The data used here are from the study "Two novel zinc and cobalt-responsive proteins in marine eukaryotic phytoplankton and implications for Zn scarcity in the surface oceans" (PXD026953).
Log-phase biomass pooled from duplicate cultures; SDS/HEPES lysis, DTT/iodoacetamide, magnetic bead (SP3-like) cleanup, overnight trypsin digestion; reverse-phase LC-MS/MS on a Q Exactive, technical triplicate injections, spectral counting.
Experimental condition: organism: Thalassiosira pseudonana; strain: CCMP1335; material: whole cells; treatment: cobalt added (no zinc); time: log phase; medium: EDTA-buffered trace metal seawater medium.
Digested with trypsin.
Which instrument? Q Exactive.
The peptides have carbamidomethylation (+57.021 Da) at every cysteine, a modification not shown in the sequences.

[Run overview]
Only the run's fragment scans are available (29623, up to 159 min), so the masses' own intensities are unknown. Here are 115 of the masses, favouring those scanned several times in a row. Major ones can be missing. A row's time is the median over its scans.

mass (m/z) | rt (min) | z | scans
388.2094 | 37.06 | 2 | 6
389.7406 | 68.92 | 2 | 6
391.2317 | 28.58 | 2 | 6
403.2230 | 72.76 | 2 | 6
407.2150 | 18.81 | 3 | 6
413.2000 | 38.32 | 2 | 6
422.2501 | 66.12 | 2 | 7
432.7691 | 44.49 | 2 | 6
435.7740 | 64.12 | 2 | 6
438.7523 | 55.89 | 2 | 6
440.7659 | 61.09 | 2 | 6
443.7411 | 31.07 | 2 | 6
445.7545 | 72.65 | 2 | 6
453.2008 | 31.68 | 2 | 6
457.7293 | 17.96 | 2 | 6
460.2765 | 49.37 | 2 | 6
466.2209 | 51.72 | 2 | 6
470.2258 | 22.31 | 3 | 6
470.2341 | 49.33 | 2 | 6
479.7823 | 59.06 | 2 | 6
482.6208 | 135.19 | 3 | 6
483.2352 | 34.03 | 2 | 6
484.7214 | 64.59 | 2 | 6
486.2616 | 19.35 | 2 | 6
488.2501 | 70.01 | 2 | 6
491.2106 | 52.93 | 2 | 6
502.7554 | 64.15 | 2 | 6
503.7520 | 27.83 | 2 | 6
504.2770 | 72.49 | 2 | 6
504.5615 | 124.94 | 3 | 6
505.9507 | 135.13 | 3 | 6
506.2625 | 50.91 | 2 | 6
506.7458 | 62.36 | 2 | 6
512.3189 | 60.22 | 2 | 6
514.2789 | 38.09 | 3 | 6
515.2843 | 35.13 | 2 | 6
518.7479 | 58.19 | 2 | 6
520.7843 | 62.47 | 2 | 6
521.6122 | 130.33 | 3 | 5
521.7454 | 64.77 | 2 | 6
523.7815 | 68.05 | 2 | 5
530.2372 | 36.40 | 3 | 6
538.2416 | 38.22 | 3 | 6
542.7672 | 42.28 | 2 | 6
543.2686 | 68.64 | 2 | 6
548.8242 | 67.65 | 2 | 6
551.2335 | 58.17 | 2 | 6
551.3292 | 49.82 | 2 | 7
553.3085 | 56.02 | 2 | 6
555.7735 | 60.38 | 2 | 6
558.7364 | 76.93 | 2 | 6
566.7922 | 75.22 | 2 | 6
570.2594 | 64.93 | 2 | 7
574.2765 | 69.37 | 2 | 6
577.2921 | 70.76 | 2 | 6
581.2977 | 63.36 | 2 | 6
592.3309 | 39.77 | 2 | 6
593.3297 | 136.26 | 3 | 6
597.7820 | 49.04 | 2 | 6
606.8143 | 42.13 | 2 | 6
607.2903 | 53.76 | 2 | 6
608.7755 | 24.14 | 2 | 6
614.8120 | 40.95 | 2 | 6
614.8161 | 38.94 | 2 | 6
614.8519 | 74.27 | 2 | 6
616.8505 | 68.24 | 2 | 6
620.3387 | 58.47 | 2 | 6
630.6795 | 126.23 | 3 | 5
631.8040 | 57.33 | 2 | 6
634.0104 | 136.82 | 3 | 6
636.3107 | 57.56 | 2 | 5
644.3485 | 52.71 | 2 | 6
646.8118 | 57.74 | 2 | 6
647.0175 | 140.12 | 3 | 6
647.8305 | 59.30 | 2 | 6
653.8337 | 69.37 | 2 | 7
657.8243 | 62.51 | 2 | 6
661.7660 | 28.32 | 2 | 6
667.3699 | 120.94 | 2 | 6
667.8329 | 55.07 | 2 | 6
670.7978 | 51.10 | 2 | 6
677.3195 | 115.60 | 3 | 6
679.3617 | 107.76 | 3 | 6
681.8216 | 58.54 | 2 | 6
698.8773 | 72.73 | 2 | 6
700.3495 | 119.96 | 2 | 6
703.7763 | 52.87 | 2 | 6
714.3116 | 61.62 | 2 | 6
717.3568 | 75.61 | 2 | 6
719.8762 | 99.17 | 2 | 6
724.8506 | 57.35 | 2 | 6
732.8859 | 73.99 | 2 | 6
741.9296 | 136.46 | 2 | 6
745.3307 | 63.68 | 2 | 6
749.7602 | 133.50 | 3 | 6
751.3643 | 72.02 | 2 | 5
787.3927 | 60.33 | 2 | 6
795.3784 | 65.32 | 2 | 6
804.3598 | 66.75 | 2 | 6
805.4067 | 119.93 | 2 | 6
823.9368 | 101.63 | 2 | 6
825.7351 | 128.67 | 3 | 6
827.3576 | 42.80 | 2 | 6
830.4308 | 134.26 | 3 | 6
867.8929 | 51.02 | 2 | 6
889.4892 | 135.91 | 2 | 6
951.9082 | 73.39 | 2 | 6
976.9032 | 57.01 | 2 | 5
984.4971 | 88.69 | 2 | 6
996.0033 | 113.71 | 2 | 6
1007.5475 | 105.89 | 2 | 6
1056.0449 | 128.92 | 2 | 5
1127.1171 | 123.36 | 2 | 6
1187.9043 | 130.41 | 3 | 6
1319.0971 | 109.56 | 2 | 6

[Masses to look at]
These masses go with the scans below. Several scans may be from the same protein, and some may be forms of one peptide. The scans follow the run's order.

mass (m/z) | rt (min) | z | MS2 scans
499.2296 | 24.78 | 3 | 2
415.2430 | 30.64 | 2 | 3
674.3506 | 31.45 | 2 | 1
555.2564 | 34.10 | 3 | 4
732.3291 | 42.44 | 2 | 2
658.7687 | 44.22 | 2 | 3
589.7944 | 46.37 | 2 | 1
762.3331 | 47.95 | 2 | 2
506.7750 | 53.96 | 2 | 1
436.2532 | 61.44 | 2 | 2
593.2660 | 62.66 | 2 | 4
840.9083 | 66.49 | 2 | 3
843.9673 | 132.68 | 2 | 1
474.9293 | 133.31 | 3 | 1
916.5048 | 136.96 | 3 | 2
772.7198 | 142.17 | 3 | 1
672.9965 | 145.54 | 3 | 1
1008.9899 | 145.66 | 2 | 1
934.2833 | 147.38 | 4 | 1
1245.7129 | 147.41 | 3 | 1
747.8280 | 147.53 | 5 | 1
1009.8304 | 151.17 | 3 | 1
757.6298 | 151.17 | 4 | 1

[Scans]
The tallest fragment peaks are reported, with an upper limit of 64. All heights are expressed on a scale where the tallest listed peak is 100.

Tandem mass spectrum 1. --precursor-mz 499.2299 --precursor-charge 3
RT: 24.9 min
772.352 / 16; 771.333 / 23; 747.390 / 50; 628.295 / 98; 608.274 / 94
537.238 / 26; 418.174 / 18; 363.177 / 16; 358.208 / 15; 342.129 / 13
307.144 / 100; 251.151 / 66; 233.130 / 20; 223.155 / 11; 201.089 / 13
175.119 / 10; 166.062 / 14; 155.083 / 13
Candidates, best first:
1. TGKPDEPYATECK (0.90)
Protein: TNase-like domain-containing protein (THAPSDRAFT_20637, B8BT62, Thalassiosira pseudonana)
Fragment annotation:
- 307.144: y2
- 342.129: internal PDE
- 363.177: b7++
- 418.174: y3-H2O
- 537.238: y4
- 608.274: y5
- 628.295: b6
- 771.333: y6

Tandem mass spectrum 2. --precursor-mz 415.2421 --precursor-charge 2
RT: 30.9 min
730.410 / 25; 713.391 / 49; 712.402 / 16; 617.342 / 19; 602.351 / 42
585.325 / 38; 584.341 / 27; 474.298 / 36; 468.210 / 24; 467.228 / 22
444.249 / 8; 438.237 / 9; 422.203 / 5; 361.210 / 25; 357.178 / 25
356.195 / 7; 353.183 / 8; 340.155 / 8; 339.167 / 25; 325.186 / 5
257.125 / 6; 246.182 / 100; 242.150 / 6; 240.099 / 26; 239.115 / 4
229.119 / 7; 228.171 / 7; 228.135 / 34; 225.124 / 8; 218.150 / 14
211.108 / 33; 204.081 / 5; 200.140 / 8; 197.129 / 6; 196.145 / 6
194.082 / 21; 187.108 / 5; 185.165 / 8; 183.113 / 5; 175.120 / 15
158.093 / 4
Candidates, best first:
1. VQQLDVK (0.99)
Protein: Band 7 domain-containing protein (THAPSDRAFT_268160, B8BTC7, Thalassiosira pseudonana)
Fragment annotation:
- 200.140: a2
- 211.108: b2-NH3
- 228.135: b2
- 228.171: y2-H2O
- 229.119: internal LD
- 242.150: internal QL
- 246.182: y2
- 257.125: internal QQ
- 339.167: b3-NH3
- 356.195: b3
- 357.178: internal QLD
- 361.210: y3
- 474.298: y4
- 584.341: y5-H2O
- 585.325: y5-NH3
- 602.351: y5
- 712.402: y6-H2O
- 713.391: y6-NH3
- 730.410: y6

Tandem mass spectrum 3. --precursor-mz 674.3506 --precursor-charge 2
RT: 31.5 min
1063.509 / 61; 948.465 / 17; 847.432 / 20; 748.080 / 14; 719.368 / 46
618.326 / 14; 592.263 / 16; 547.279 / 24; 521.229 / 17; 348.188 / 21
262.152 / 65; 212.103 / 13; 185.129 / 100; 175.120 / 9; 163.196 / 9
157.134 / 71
Candidates, best first:
1. ALVDTQTAAQSNK via the M+1 peak (0.99)
Protein: TNase-like domain-containing protein (THAPSDRAFT_20637, B8BT62, Thalassiosira pseudonana)
Fragment annotation:
- 157.134: a2
- 185.129: b2
- 348.188: y3
- 547.279: y5
- 618.326: y6
- 719.368: y7
- 847.432: y8
- 948.465: y9
- 1063.509: y10

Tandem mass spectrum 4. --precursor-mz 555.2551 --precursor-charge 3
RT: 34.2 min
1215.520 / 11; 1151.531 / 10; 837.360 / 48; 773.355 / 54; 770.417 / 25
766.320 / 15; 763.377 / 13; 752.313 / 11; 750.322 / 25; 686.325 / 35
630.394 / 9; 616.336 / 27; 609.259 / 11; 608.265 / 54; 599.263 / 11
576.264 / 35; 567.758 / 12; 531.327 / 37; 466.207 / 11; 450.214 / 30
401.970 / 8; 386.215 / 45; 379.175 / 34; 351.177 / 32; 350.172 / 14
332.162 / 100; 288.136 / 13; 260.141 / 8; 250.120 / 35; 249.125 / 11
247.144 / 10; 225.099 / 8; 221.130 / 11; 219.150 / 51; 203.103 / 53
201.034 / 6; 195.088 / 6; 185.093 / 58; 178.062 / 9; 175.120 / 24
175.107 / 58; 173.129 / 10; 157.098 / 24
Candidates, best first:
1. TTFVPSGHSGGADAGM[Oxidation]R (0.99)
Protein: Band 7 domain-containing protein (THAPSDRAFT_268160, B8BTC7, Thalassiosira pseudonana)
Fragment annotation:
- 175.107: a2
- 175.120: y1
- 185.093: b2-H2O
- 195.088: internal GH
- 203.103: b2
- 219.150: internal FV-CO
- 221.130: internal TF-CO
- 225.099: internal HS
- 247.144: internal FV
- 249.125: internal TF
- 332.162: b3-H2O
- 350.172: b3
- 379.175: y3
- 386.215: y4-CH4SO
- 450.214: y4
- 466.207: internal PSGHS
- 576.264: y13-CH4SO++
- 599.263: y13-H2O++
- 608.265: y13++
- 686.325: y8-CH4SO
- 750.322: y8
- 773.355: y9-CH4SO
- 837.360: y9
- 1215.520: y13

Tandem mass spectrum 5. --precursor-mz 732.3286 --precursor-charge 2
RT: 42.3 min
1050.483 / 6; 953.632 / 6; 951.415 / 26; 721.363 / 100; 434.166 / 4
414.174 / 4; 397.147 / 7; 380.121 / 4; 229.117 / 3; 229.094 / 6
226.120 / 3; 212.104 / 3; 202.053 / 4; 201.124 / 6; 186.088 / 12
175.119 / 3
Candidates, best first:
1. ANNNVDDPGAFSSR (0.90)
Protein: TNase-like domain-containing protein (THAPSDRAFT_20637, B8BT62, Thalassiosira pseudonana)
Fragment annotation:
- 175.119: y1
- 186.088: b2
- 226.120: internal PGA
- 229.094: internal NN
- 397.147: b4-NH3
- 414.174: b4
- 721.363: y7
- 951.415: y9
- 1050.483: y10

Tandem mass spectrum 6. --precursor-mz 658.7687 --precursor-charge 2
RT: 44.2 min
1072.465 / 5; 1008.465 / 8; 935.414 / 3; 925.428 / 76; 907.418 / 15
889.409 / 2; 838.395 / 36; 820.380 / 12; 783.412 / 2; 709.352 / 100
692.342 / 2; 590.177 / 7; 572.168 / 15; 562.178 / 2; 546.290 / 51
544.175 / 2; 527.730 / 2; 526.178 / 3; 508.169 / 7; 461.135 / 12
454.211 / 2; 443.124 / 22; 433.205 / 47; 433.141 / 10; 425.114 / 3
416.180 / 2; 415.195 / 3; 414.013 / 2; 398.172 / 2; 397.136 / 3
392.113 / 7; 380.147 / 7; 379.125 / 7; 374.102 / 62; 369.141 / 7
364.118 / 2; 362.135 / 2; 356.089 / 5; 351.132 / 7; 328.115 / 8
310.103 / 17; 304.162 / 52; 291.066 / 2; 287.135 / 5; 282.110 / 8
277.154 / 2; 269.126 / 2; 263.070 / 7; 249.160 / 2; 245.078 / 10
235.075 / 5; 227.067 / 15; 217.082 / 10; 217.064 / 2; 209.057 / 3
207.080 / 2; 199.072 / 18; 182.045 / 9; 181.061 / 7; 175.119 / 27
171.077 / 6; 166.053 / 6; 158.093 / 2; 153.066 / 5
Candidates, best first:
1. EDM[Oxidation]SEYLEER (0.99)
Protein: HSP90 family member (HSP90_1, B8C637, Thalassiosira pseudonana)
Fragment annotation:
- 158.093: y1-NH3
- 175.119: y1
- 207.080: internal M[Oxidation]S-CO
- 217.064: internal M[Oxidation]S-H2O
- 217.082: a2
- 227.067: b2-H2O
- 235.075: internal M[Oxidation]S
- 245.078: b2
- 249.160: internal YL-CO
- 263.070: internal DM[Oxidation]
- 277.154: internal YL
- 287.135: y2-NH3
- 304.162: y2
- 328.115: b3-CH4SO
- 362.135: internal SEY-H2O
- 364.118: a3
- 374.102: b3-H2O
- 380.147: internal SEY
- 392.113: b3
- 415.195: y3-H2O
- 416.180: y3-NH3
- 433.205: y3
- 454.211: y7-H2O++
- 461.135: b4-H2O
- 527.730: y8-H2O++
- 546.290: y4
- 590.177: b5-H2O
- 709.352: y5
- 820.380: y6-H2O
- 838.395: y6
- 907.418: y7-H2O
- 925.428: y7
- 1008.465: y8-CH4SO
- 1072.465: y8

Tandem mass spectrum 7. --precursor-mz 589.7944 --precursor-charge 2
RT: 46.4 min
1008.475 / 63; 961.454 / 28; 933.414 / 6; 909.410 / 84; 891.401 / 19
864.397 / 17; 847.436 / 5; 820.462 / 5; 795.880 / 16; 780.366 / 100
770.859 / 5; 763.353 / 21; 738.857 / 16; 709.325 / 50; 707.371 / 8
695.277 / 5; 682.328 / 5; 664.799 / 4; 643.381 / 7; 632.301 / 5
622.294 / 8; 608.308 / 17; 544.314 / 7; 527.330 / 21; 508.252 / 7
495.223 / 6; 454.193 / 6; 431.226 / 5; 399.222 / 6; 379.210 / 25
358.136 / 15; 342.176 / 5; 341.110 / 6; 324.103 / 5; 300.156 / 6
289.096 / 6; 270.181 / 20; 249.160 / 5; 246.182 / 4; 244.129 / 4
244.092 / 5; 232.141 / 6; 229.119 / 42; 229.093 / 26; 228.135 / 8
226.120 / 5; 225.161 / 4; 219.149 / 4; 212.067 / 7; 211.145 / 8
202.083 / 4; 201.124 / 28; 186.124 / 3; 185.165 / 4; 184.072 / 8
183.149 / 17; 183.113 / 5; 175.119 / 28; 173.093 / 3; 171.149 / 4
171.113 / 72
Candidates, best first:
1. AVVEASNEFGR (0.99)
Protein: NAD(P) transhydrogenase, mitochondrial (THAPSDRAFT_8524, B8C9R3, Thalassiosira pseudonana)
Fragment annotation:
- 171.113: b2
- 175.119: y1
- 184.072: internal SN-H2O
- 201.124: internal VE-CO
- 202.083: internal SN
- 229.119: internal VE
- 232.141: y2
- 244.092: internal NE
- 270.181: b3
- 300.156: internal VEA
- 379.210: y3
- 399.222: b4
- 508.252: y4
- 622.294: y5
- 709.325: y6
- 780.366: y7
- 891.401: y8-H2O
- 909.410: y8
- 1008.475: y9

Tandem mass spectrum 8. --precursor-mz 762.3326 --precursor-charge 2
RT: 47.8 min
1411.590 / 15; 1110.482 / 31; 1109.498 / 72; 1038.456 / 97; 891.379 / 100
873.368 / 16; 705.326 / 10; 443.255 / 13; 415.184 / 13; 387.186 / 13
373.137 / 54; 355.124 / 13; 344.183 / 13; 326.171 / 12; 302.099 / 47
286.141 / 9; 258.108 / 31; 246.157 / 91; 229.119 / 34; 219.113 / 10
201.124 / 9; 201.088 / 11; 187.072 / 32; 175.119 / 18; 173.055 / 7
Candidates, best first: unidentified

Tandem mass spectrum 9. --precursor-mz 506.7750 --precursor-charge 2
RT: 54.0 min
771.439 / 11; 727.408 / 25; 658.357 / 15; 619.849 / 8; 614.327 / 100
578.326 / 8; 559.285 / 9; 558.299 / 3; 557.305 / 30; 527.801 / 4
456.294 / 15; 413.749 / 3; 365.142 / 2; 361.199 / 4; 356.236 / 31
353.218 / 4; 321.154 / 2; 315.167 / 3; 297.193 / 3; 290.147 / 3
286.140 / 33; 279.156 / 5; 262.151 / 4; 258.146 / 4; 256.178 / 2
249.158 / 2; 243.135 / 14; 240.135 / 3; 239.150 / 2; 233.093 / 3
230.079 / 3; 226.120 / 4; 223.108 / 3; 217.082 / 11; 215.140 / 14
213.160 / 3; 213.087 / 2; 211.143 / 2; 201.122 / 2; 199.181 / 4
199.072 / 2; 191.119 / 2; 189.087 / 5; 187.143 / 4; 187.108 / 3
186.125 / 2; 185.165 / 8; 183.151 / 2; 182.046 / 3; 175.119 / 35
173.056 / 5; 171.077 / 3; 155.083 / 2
Candidates, best first:
1. GDLIGPAVDR (0.99)
Protein: Cation transporting ATPase (THAPSDRAFT_264004, B8CBD0, Thalassiosira pseudonana)
Fragment annotation:
- 155.083: internal GP
- 173.056: b2
- 175.119: y1
- 226.120: internal GPA
- 258.146: a3
- 279.156: y5++
- 286.140: b3
- 290.147: y2
- 557.305: y5
- 614.327: y6
- 727.408: y7

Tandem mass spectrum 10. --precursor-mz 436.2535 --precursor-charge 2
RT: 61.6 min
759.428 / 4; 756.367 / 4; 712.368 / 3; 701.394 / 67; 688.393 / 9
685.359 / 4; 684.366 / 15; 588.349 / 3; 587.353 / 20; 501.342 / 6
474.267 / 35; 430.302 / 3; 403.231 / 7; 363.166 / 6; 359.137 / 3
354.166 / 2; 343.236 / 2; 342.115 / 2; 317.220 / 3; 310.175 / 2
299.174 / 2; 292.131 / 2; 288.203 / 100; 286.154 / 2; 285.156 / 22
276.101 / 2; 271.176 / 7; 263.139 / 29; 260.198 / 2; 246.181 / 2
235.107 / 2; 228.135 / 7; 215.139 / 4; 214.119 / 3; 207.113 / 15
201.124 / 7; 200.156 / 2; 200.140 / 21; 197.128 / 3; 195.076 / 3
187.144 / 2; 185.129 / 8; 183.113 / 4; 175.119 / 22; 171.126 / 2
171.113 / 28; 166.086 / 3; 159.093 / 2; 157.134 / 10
Candidates, best first:
1. AVNIADLR (0.99)
Protein: L-lactate dehydrogenase (THAPSDRAFT_3353, B8BXJ5, Thalassiosira pseudonana)
Fragment annotation:
- 157.134: internal IA-CO
- 171.113: b2
- 175.119: y1
- 185.129: internal IA
- 200.140: internal NI-CO
- 214.119: internal VN
- 228.135: internal NI
- 271.176: y2-NH3
- 285.156: b3
- 288.203: y2
- 299.174: internal NIA
- 403.231: y3
- 474.267: y4
- 587.353: y5
- 684.366: y6-NH3
- 701.394: y6

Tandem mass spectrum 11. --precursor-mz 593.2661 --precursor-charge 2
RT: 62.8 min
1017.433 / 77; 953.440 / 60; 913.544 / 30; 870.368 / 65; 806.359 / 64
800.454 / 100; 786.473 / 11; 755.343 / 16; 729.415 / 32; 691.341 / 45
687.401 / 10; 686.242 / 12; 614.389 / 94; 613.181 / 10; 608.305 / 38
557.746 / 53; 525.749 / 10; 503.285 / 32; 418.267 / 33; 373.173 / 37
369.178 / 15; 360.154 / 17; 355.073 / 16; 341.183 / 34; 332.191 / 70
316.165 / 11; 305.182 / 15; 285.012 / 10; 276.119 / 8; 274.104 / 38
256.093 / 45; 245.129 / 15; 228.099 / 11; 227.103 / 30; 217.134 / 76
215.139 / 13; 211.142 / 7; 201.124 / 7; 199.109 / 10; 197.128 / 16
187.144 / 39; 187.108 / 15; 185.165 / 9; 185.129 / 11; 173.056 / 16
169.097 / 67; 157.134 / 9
Candidates, best first:
1. APFDM[Oxidation]FEGGAK (0.99)
Protein: HSP90 family member (HSP90_1, B8C637, Thalassiosira pseudonana)
Fragment annotation:
- 169.097: b2
- 201.124: y2-NH3
- 316.165: b3
- 332.191: y4
- 360.154: internal PFD
- 525.749: y10-CH4SO++
- 557.746: y10++
- 608.305: y6
- 691.341: y7-CH4SO
- 755.343: y7
- 870.368: y8
- 953.440: y9-CH4SO
- 1017.433: y9
Further peaks fit a co-eluting peptide: DGTIADPVLGTK (2+), giving b2 173.056, b3 274.104, y3 305.182, y4 418.267, y6 614.389, y7 729.415, y8 800.454

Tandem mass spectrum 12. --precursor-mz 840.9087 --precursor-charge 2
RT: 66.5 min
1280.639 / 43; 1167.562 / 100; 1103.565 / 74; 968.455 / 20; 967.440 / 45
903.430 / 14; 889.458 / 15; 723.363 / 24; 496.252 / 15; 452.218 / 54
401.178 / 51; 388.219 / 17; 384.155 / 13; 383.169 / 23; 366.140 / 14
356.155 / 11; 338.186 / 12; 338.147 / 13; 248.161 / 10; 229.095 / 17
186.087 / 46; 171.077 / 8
Candidates, best first:
1. ANNTLSIEDTGIGM[Oxidation]TK (0.90)
Protein: HSP90 family member (HSP90_1, B8C637, Thalassiosira pseudonana)
Fragment annotation:
- 186.087: b2
- 229.095: internal NN
- 248.161: y2
- 383.169: b4-H2O
- 384.155: b4-NH3
- 388.219: y4-CH4SO
- 401.178: b4
- 452.218: y4
- 496.252: b5-H2O
- 723.363: y7
- 967.440: y9
- 1103.565: y11-CH4SO
- 1167.562: y11
- 1280.639: y12

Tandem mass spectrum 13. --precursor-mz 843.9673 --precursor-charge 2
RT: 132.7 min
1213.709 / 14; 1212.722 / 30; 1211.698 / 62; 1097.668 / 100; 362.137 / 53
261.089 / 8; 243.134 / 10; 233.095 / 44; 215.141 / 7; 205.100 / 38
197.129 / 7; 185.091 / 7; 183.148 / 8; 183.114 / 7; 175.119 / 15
Candidates, best first:
1. TMEINPTNSIIIALR via the M+1 peak (0.90)
Protein: HSP90 family member (HSP90_1, B8C637, Thalassiosira pseudonana)
Fragment annotation:
- 175.119: y1
- 205.100: a2
- 215.141: internal EI-CO
- 233.095: b2
- 243.134: internal EI
- 261.089: internal ME
- 362.137: b3
- 1097.668: y10
- 1211.698: y11

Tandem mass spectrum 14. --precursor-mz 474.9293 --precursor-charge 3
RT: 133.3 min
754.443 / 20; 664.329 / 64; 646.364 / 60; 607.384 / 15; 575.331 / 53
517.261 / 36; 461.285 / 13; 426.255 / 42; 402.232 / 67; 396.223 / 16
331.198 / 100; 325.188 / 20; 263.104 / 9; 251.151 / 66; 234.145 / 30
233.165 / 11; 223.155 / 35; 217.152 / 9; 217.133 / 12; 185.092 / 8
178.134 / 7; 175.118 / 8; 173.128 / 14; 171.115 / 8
Candidates, best first:
1. HIPLNALFDAPSK (0.99)
Protein: L-lactate dehydrogenase (THAPSDRAFT_3353, B8BXJ5, Thalassiosira pseudonana)
Fragment annotation:
- 185.092: internal PS
- 223.155: a2
- 234.145: y2
- 251.151: b2
- 263.104: internal FD
- 325.188: internal PLN
- 331.198: y3
- 396.223: internal PLNA
- 402.232: y4
- 461.285: b4
- 517.261: y5
- 575.331: b5
- 646.364: b6
- 664.329: y6

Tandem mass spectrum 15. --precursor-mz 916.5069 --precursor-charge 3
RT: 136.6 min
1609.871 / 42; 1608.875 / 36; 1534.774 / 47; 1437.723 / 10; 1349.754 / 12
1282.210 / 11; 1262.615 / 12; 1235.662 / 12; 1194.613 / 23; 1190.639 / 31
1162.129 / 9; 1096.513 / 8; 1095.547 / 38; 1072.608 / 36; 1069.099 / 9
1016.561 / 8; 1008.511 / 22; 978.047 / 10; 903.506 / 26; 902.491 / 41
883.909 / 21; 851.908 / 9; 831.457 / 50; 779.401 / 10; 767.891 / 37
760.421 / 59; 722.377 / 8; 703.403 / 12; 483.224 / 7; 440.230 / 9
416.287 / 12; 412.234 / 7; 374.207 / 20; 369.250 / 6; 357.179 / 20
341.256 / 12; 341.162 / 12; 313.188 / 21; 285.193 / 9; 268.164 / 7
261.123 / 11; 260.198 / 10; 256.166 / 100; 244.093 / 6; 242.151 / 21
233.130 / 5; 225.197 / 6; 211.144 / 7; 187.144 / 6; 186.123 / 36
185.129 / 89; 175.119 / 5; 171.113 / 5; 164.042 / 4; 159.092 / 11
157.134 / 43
Candidates, best first:
1. ALALGADSVGVGKPYLYGLAAGGTEGVIK (0.90)
Protein: L-lactate dehydrogenase (THAPSDRAFT_3353, B8BXJ5, Thalassiosira pseudonana)
Fragment annotation:
- 157.134: a2
- 171.113: internal LG
- 185.129: b2
- 186.123: internal GK
- 233.130: internal PY-CO
- 242.151: internal ALG
- 244.093: internal GAD
- 256.166: b3
- 260.198: y2
- 261.123: internal PY
- 285.193: internal VGK
- 313.188: internal ALGA
- 341.256: y3-H2O
- 357.179: internal LGAD
- 369.250: b4
- 374.207: internal PYL
- 416.287: y4
- 703.403: y7
- 760.421: y8
- 831.457: y9
- 902.491: y10
- 1016.561: y21-NH3++
- 1072.608: y12
- 1235.662: y13
- 1282.210: y27++
- 1608.875: y16
- 1609.871: y16 13C

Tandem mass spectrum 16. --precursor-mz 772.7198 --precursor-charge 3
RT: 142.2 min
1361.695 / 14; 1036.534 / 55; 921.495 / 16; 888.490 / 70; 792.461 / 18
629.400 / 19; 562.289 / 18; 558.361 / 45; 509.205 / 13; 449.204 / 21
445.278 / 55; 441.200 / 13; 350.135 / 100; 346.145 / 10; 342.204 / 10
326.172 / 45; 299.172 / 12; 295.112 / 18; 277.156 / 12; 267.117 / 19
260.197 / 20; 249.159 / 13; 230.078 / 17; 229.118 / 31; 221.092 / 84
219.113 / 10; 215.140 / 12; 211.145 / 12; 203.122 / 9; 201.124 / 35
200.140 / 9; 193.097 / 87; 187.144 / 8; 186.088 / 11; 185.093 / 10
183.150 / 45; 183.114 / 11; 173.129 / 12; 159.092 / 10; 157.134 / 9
Candidates, best first:
1. GYEVIYMVDPIDEYAIGQLK (0.99)
Protein: HSP90 family member (HSP90_1, B8C637, Thalassiosira pseudonana)
Fragment annotation:
- 183.150: internal PI-CO
- 186.088: internal GQ
- 193.097: a2
- 201.124: internal EV-CO
- 211.145: internal PI
- 221.092: b2
- 229.118: internal EV
- 249.159: internal IY-CO
- 260.197: y2
- 267.117: internal YM-CO
- 277.156: internal IY
- 295.112: internal YM
- 299.172: internal IGQ
- 326.172: internal DPI
- 342.204: internal EVI
- 346.145: internal MVD
- 350.135: b3
- 441.200: internal DPID
- 445.278: y4
- 449.204: b4
- 509.205: internal YMVD
- 558.361: y5
- 562.289: b5
- 629.400: y6
- 792.461: y7
- 1036.534: y9
- 1361.695: y12

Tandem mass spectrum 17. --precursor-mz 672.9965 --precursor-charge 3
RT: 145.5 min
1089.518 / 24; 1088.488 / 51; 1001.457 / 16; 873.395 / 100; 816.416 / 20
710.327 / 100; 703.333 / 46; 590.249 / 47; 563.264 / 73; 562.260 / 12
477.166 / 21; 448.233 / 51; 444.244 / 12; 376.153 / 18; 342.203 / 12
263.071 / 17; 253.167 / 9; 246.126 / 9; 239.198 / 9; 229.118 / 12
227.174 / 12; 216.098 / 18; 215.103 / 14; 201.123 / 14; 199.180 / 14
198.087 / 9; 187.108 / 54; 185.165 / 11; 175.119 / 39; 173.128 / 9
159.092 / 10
Candidates, best first:
1. DVM[Oxidation]DLLLLSQYFDCIR (0.99)
Protein: Band 7 domain-containing protein (THAPSDRAFT_268160, B8BTC7, Thalassiosira pseudonana)
Fragment annotation:
- 173.128: internal LS-CO
- 175.119: y1
- 187.108: a2
- 198.087: internal SQ-H2O
- 199.180: internal LL-CO
- 201.123: internal LS
- 215.103: b2
- 216.098: internal SQ
- 227.174: internal LL
- 229.118: internal DL
- 263.071: internal M[Oxidation]D
- 342.203: internal DLL
- 376.153: internal M[Oxidation]DL
- 448.233: y3
- 477.166: b4
- 563.264: y4
- 590.249: b5
- 703.333: b6
- 710.327: y5
- 816.416: b7
- 873.395: y6
- 1001.457: y7
- 1088.488: y8

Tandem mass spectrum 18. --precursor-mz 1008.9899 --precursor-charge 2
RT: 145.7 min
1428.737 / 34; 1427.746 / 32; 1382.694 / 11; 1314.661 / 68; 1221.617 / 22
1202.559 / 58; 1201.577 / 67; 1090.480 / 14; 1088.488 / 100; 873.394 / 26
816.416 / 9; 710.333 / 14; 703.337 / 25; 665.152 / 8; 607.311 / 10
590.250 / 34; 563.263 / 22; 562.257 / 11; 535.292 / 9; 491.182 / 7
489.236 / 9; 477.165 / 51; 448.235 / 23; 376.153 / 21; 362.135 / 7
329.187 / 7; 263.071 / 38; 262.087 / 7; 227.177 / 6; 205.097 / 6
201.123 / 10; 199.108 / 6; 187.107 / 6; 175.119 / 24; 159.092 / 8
Same neutral mass as scan 17, at another charge and at about the same time. Shared peaks include scan 17's b6, b7, y1, y3, y4, y5, y6 and y8.
Candidates, best first:
1. DVM[Oxidation]DLLLLSQYFDCIR (0.98)
Protein: Band 7 domain-containing protein (THAPSDRAFT_268160, B8BTC7, Thalassiosira pseudonana)
Fragment annotation:
- 175.119: y1
- 187.107: a2
- 201.123: internal LS
- 227.177: internal LL
- 263.071: internal M[Oxidation]D
- 362.135: b3
- 376.153: internal M[Oxidation]DL
- 448.235: y3
- 477.165: b4
- 489.236: internal M[Oxidation]DLL
- 562.257: a5
- 563.263: y4
- 590.250: b5
- 703.337: b6
- 710.333: y5
- 816.416: b7
- 873.394: y6
- 1088.488: y8
- 1201.577: y9
- 1314.661: y10
- 1427.746: y11
- 1428.737: y11 13C

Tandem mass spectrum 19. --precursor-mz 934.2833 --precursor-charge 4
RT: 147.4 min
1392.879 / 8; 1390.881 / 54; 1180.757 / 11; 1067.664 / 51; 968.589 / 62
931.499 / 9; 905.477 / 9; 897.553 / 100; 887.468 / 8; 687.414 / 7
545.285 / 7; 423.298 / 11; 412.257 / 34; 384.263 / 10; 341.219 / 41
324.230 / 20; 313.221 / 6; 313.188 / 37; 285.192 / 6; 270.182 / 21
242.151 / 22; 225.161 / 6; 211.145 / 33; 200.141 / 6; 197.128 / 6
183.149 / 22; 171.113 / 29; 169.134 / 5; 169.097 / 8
Candidates, best first:
1. AVVAAPSTPVEKDPNAGTVGVALGAAPLLVAPLVALSAAR (0.90)
Protein: Uncharacterized protein (THAPSDRAFT_9394, B8CB74, Thalassiosira pseudonana)
Fragment annotation:
- 169.097: internal AP
- 169.134: internal PV-CO
- 171.113: b2
- 183.149: internal PL-CO
- 197.128: internal PV
- 211.145: internal PL
- 242.151: internal VAA
- 270.182: b3
- 313.188: internal ALGA
- 324.230: internal PLL
- 341.219: b4
- 384.263: a5
- 412.257: b5
- 423.298: internal PLLV
- 687.414: y7
- 897.553: y9
- 968.589: y10
- 1067.664: y11
- 1390.881: y14

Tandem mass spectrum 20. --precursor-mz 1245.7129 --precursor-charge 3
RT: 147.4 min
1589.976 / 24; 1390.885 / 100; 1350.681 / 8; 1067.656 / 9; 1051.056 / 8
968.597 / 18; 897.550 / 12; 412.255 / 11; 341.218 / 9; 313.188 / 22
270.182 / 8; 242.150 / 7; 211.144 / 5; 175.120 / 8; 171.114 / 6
Candidates, best first:
1. AVVAAPSTPVEKDPNAGTVGVALGAAPLLVAPLVALSAAR via the M+1 peak (0.85)
2. AVVAAPSTPVEKDPN[Deamidated]AGTVGVALGAAPLLVAPLVALSAAR (0.05)
Deamidation and a 13C precursor both add about 1 Da.
Protein: Uncharacterized protein (THAPSDRAFT_9394, B8CB74, Thalassiosira pseudonana)
Fragment annotation (top candidate):
- 171.114: b2
- 175.120: y1
- 211.144: internal PL
- 242.150: internal VAA
- 270.182: b3
- 313.188: internal ALGA
- 341.218: b4
- 412.255: b5
- 897.550: y9
- 968.597: y10
- 1067.656: y11
- 1390.885: y14
- 1589.976: y17

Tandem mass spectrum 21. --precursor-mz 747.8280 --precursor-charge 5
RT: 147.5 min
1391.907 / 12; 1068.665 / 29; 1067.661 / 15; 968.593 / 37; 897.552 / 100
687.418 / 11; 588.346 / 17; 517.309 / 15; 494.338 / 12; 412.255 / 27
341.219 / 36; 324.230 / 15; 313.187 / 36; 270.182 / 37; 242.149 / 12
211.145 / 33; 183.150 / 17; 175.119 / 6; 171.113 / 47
Candidates, best first:
1. AVVAAPSTPVEKDPNAGTVGVALGAAPLLVAPLVALSAAR via the M+1 peak (0.45)
2. AVVAAPSTPVEKDPN[Deamidated]AGTVGVALGAAPLLVAPLVALSAAR (0.45)
Deamidation and a 13C precursor both add about 1 Da.
Protein: Uncharacterized protein (THAPSDRAFT_9394, B8CB74, Thalassiosira pseudonana)
Fragment annotation (top candidate):
- 171.113: b2
- 175.119: y1
- 183.150: internal PL-CO
- 211.145: internal PL
- 242.149: internal VAA
- 270.182: b3
- 313.187: internal ALGA
- 324.230: internal PLL
- 341.219: b4
- 412.255: b5
- 494.338: internal PLLVA
- 517.309: y5
- 588.346: y6
- 687.418: y7
- 897.552: y9
- 968.593: y10
- 1067.661: y11
- 1068.665: y11 13C

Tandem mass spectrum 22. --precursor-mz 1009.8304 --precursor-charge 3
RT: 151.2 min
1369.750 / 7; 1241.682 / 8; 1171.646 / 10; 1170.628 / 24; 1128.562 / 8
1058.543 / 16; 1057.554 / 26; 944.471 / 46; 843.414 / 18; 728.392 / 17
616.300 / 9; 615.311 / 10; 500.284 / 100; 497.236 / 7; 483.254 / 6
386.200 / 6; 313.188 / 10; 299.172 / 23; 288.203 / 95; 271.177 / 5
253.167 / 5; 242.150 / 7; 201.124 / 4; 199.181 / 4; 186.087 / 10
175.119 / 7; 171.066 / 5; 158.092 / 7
Candidates, best first:
1. NALSETMSSYGYQILQALITDIDPDIR (0.90)
Protein: Band 7 domain-containing protein (THAPSDRAFT_268160, B8BTC7, Thalassiosira pseudonana)
Fragment annotation:
- 158.092: a2
- 175.119: y1
- 186.087: b2
- 201.124: internal LS
- 242.150: internal QI
- 271.177: a3
- 288.203: y2
- 299.172: b3
- 313.188: internal LQA
- 386.200: b4
- 483.254: y4-NH3
- 497.236: b5-H2O
- 500.284: y4
- 615.311: y5
- 616.300: b6
- 728.392: y6
- 843.414: y7
- 944.471: y8
- 1057.554: y9
- 1170.628: y10
- 1241.682: y11
- 1369.750: y12

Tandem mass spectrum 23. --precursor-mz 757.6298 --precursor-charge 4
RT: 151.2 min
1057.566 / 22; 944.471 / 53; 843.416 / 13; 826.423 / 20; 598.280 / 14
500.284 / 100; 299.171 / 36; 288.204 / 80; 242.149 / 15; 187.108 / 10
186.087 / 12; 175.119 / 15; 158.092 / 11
Same neutral mass as scan 22, at another charge and at about the same time. The peaks in common include scan 22's b2, b3, y1, y2, y4, y7, y8 and y9.
Candidates, best first:
1. NALSETMSSYGYQILQALITDIDPDIR (0.90)
Protein: Band 7 domain-containing protein (THAPSDRAFT_268160, B8BTC7, Thalassiosira pseudonana)
Fragment annotation:
- 158.092: a2
- 175.119: y1
- 186.087: b2
- 242.149: internal QI
- 288.204: y2
- 299.171: b3
- 500.284: y4
- 598.280: b6-H2O
- 843.416: y7
- 944.471: y8
- 1057.566: y9

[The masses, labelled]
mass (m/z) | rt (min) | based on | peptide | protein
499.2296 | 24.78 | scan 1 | TGKPDEPYATECK | TNase-like domain-containing protein (B8BT62)
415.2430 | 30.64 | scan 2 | VQQLDVK | Band 7 domain-containing protein (B8BTC7)
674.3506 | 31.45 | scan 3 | ALVDTQTAAQSNK via the M+1 peak | TNase-like domain-containing protein (B8BT62)
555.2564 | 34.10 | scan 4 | TTFVPSGHSGGADAGM[Oxidation]R | Band 7 domain-containing protein (B8BTC7)
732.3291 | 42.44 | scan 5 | ANNNVDDPGAFSSR | TNase-like domain-containing protein (B8BT62)
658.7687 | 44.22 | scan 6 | EDM[Oxidation]SEYLEER | HSP90 family member (B8C637)
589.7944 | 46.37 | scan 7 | AVVEASNEFGR | NAD(P) transhydrogenase, mitochondrial (B8C9R3)
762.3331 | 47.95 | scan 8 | unlabelled | -
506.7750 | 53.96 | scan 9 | GDLIGPAVDR | Cation transporting ATPase (B8CBD0)
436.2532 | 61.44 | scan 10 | AVNIADLR | L-lactate dehydrogenase (B8BXJ5)
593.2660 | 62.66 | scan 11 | APFDM[Oxidation]FEGGAK | HSP90 family member (B8C637)
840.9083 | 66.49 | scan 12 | ANNTLSIEDTGIGM[Oxidation]TK | HSP90 family member (B8C637)
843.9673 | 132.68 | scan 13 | TMEINPTNSIIIALR via the M+1 peak | HSP90 family member (B8C637)
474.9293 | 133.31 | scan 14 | HIPLNALFDAPSK | L-lactate dehydrogenase (B8BXJ5)
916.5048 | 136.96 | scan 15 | ALALGADSVGVGKPYLYGLAAGGTEGVIK | L-lactate dehydrogenase (B8BXJ5)
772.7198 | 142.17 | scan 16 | GYEVIYMVDPIDEYAIGQLK | HSP90 family member (B8C637)
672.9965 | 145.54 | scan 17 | DVM[Oxidation]DLLLLSQYFDCIR | Band 7 domain-containing protein (B8BTC7)
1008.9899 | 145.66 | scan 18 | DVM[Oxidation]DLLLLSQYFDCIR | Band 7 domain-containing protein (B8BTC7)
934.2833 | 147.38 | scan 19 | AVVAAPSTPVEKDPNAGTVGVALGAAPLLVAPLVALSAAR | Uncharacterized protein (B8CB74)
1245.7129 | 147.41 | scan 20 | AVVAAPSTPVEKDPNAGTVGVALGAAPLLVAPLVALSAAR via the M+1 peak | Uncharacterized protein (B8CB74)
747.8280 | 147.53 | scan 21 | AVVAAPSTPVEKDPNAGTVGVALGAAPLLVAPLVALSAAR via the M+1 peak (uncertain) | Uncharacterized protein (B8CB74)
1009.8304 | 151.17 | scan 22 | NALSETMSSYGYQILQALITDIDPDIR | Band 7 domain-containing protein (B8BTC7)
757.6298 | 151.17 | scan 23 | NALSETMSSYGYQILQALITDIDPDIR | Band 7 domain-containing protein (B8BTC7)

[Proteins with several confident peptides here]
- Scans 1, 3 and 5: 3 peptides of TNase-like domain-containing protein (THAPSDRAFT_20637, B8BT62, Thalassiosira pseudonana). These scans cover residues 61-74, 407-419 and 663-675 of its 939 residues.
- Scans 2, 4, 17, 18, 22 and 23: 4 peptides of Band 7 domain-containing protein (THAPSDRAFT_268160, B8BTC7, Thalassiosira pseudonana). These scans cover residues 49-55, 128-154, 230-245 and 255-271 of its 283 residues.
- Scans 6, 11, 12, 13 and 16: 5 peptides of HSP90 family member (HSP90_1, B8C637, Thalassiosira pseudonana). These scans cover residues 73-88, 181-190, 321-331, 491-510 and 609-623 of its 706 residues.
- Scans 10, 14 and 15: 3 peptides of L-lactate dehydrogenase (THAPSDRAFT_3353, B8BXJ5, Thalassiosira pseudonana). These scans cover residues 16-28, 34-41 and 346-374 of its 431 residues.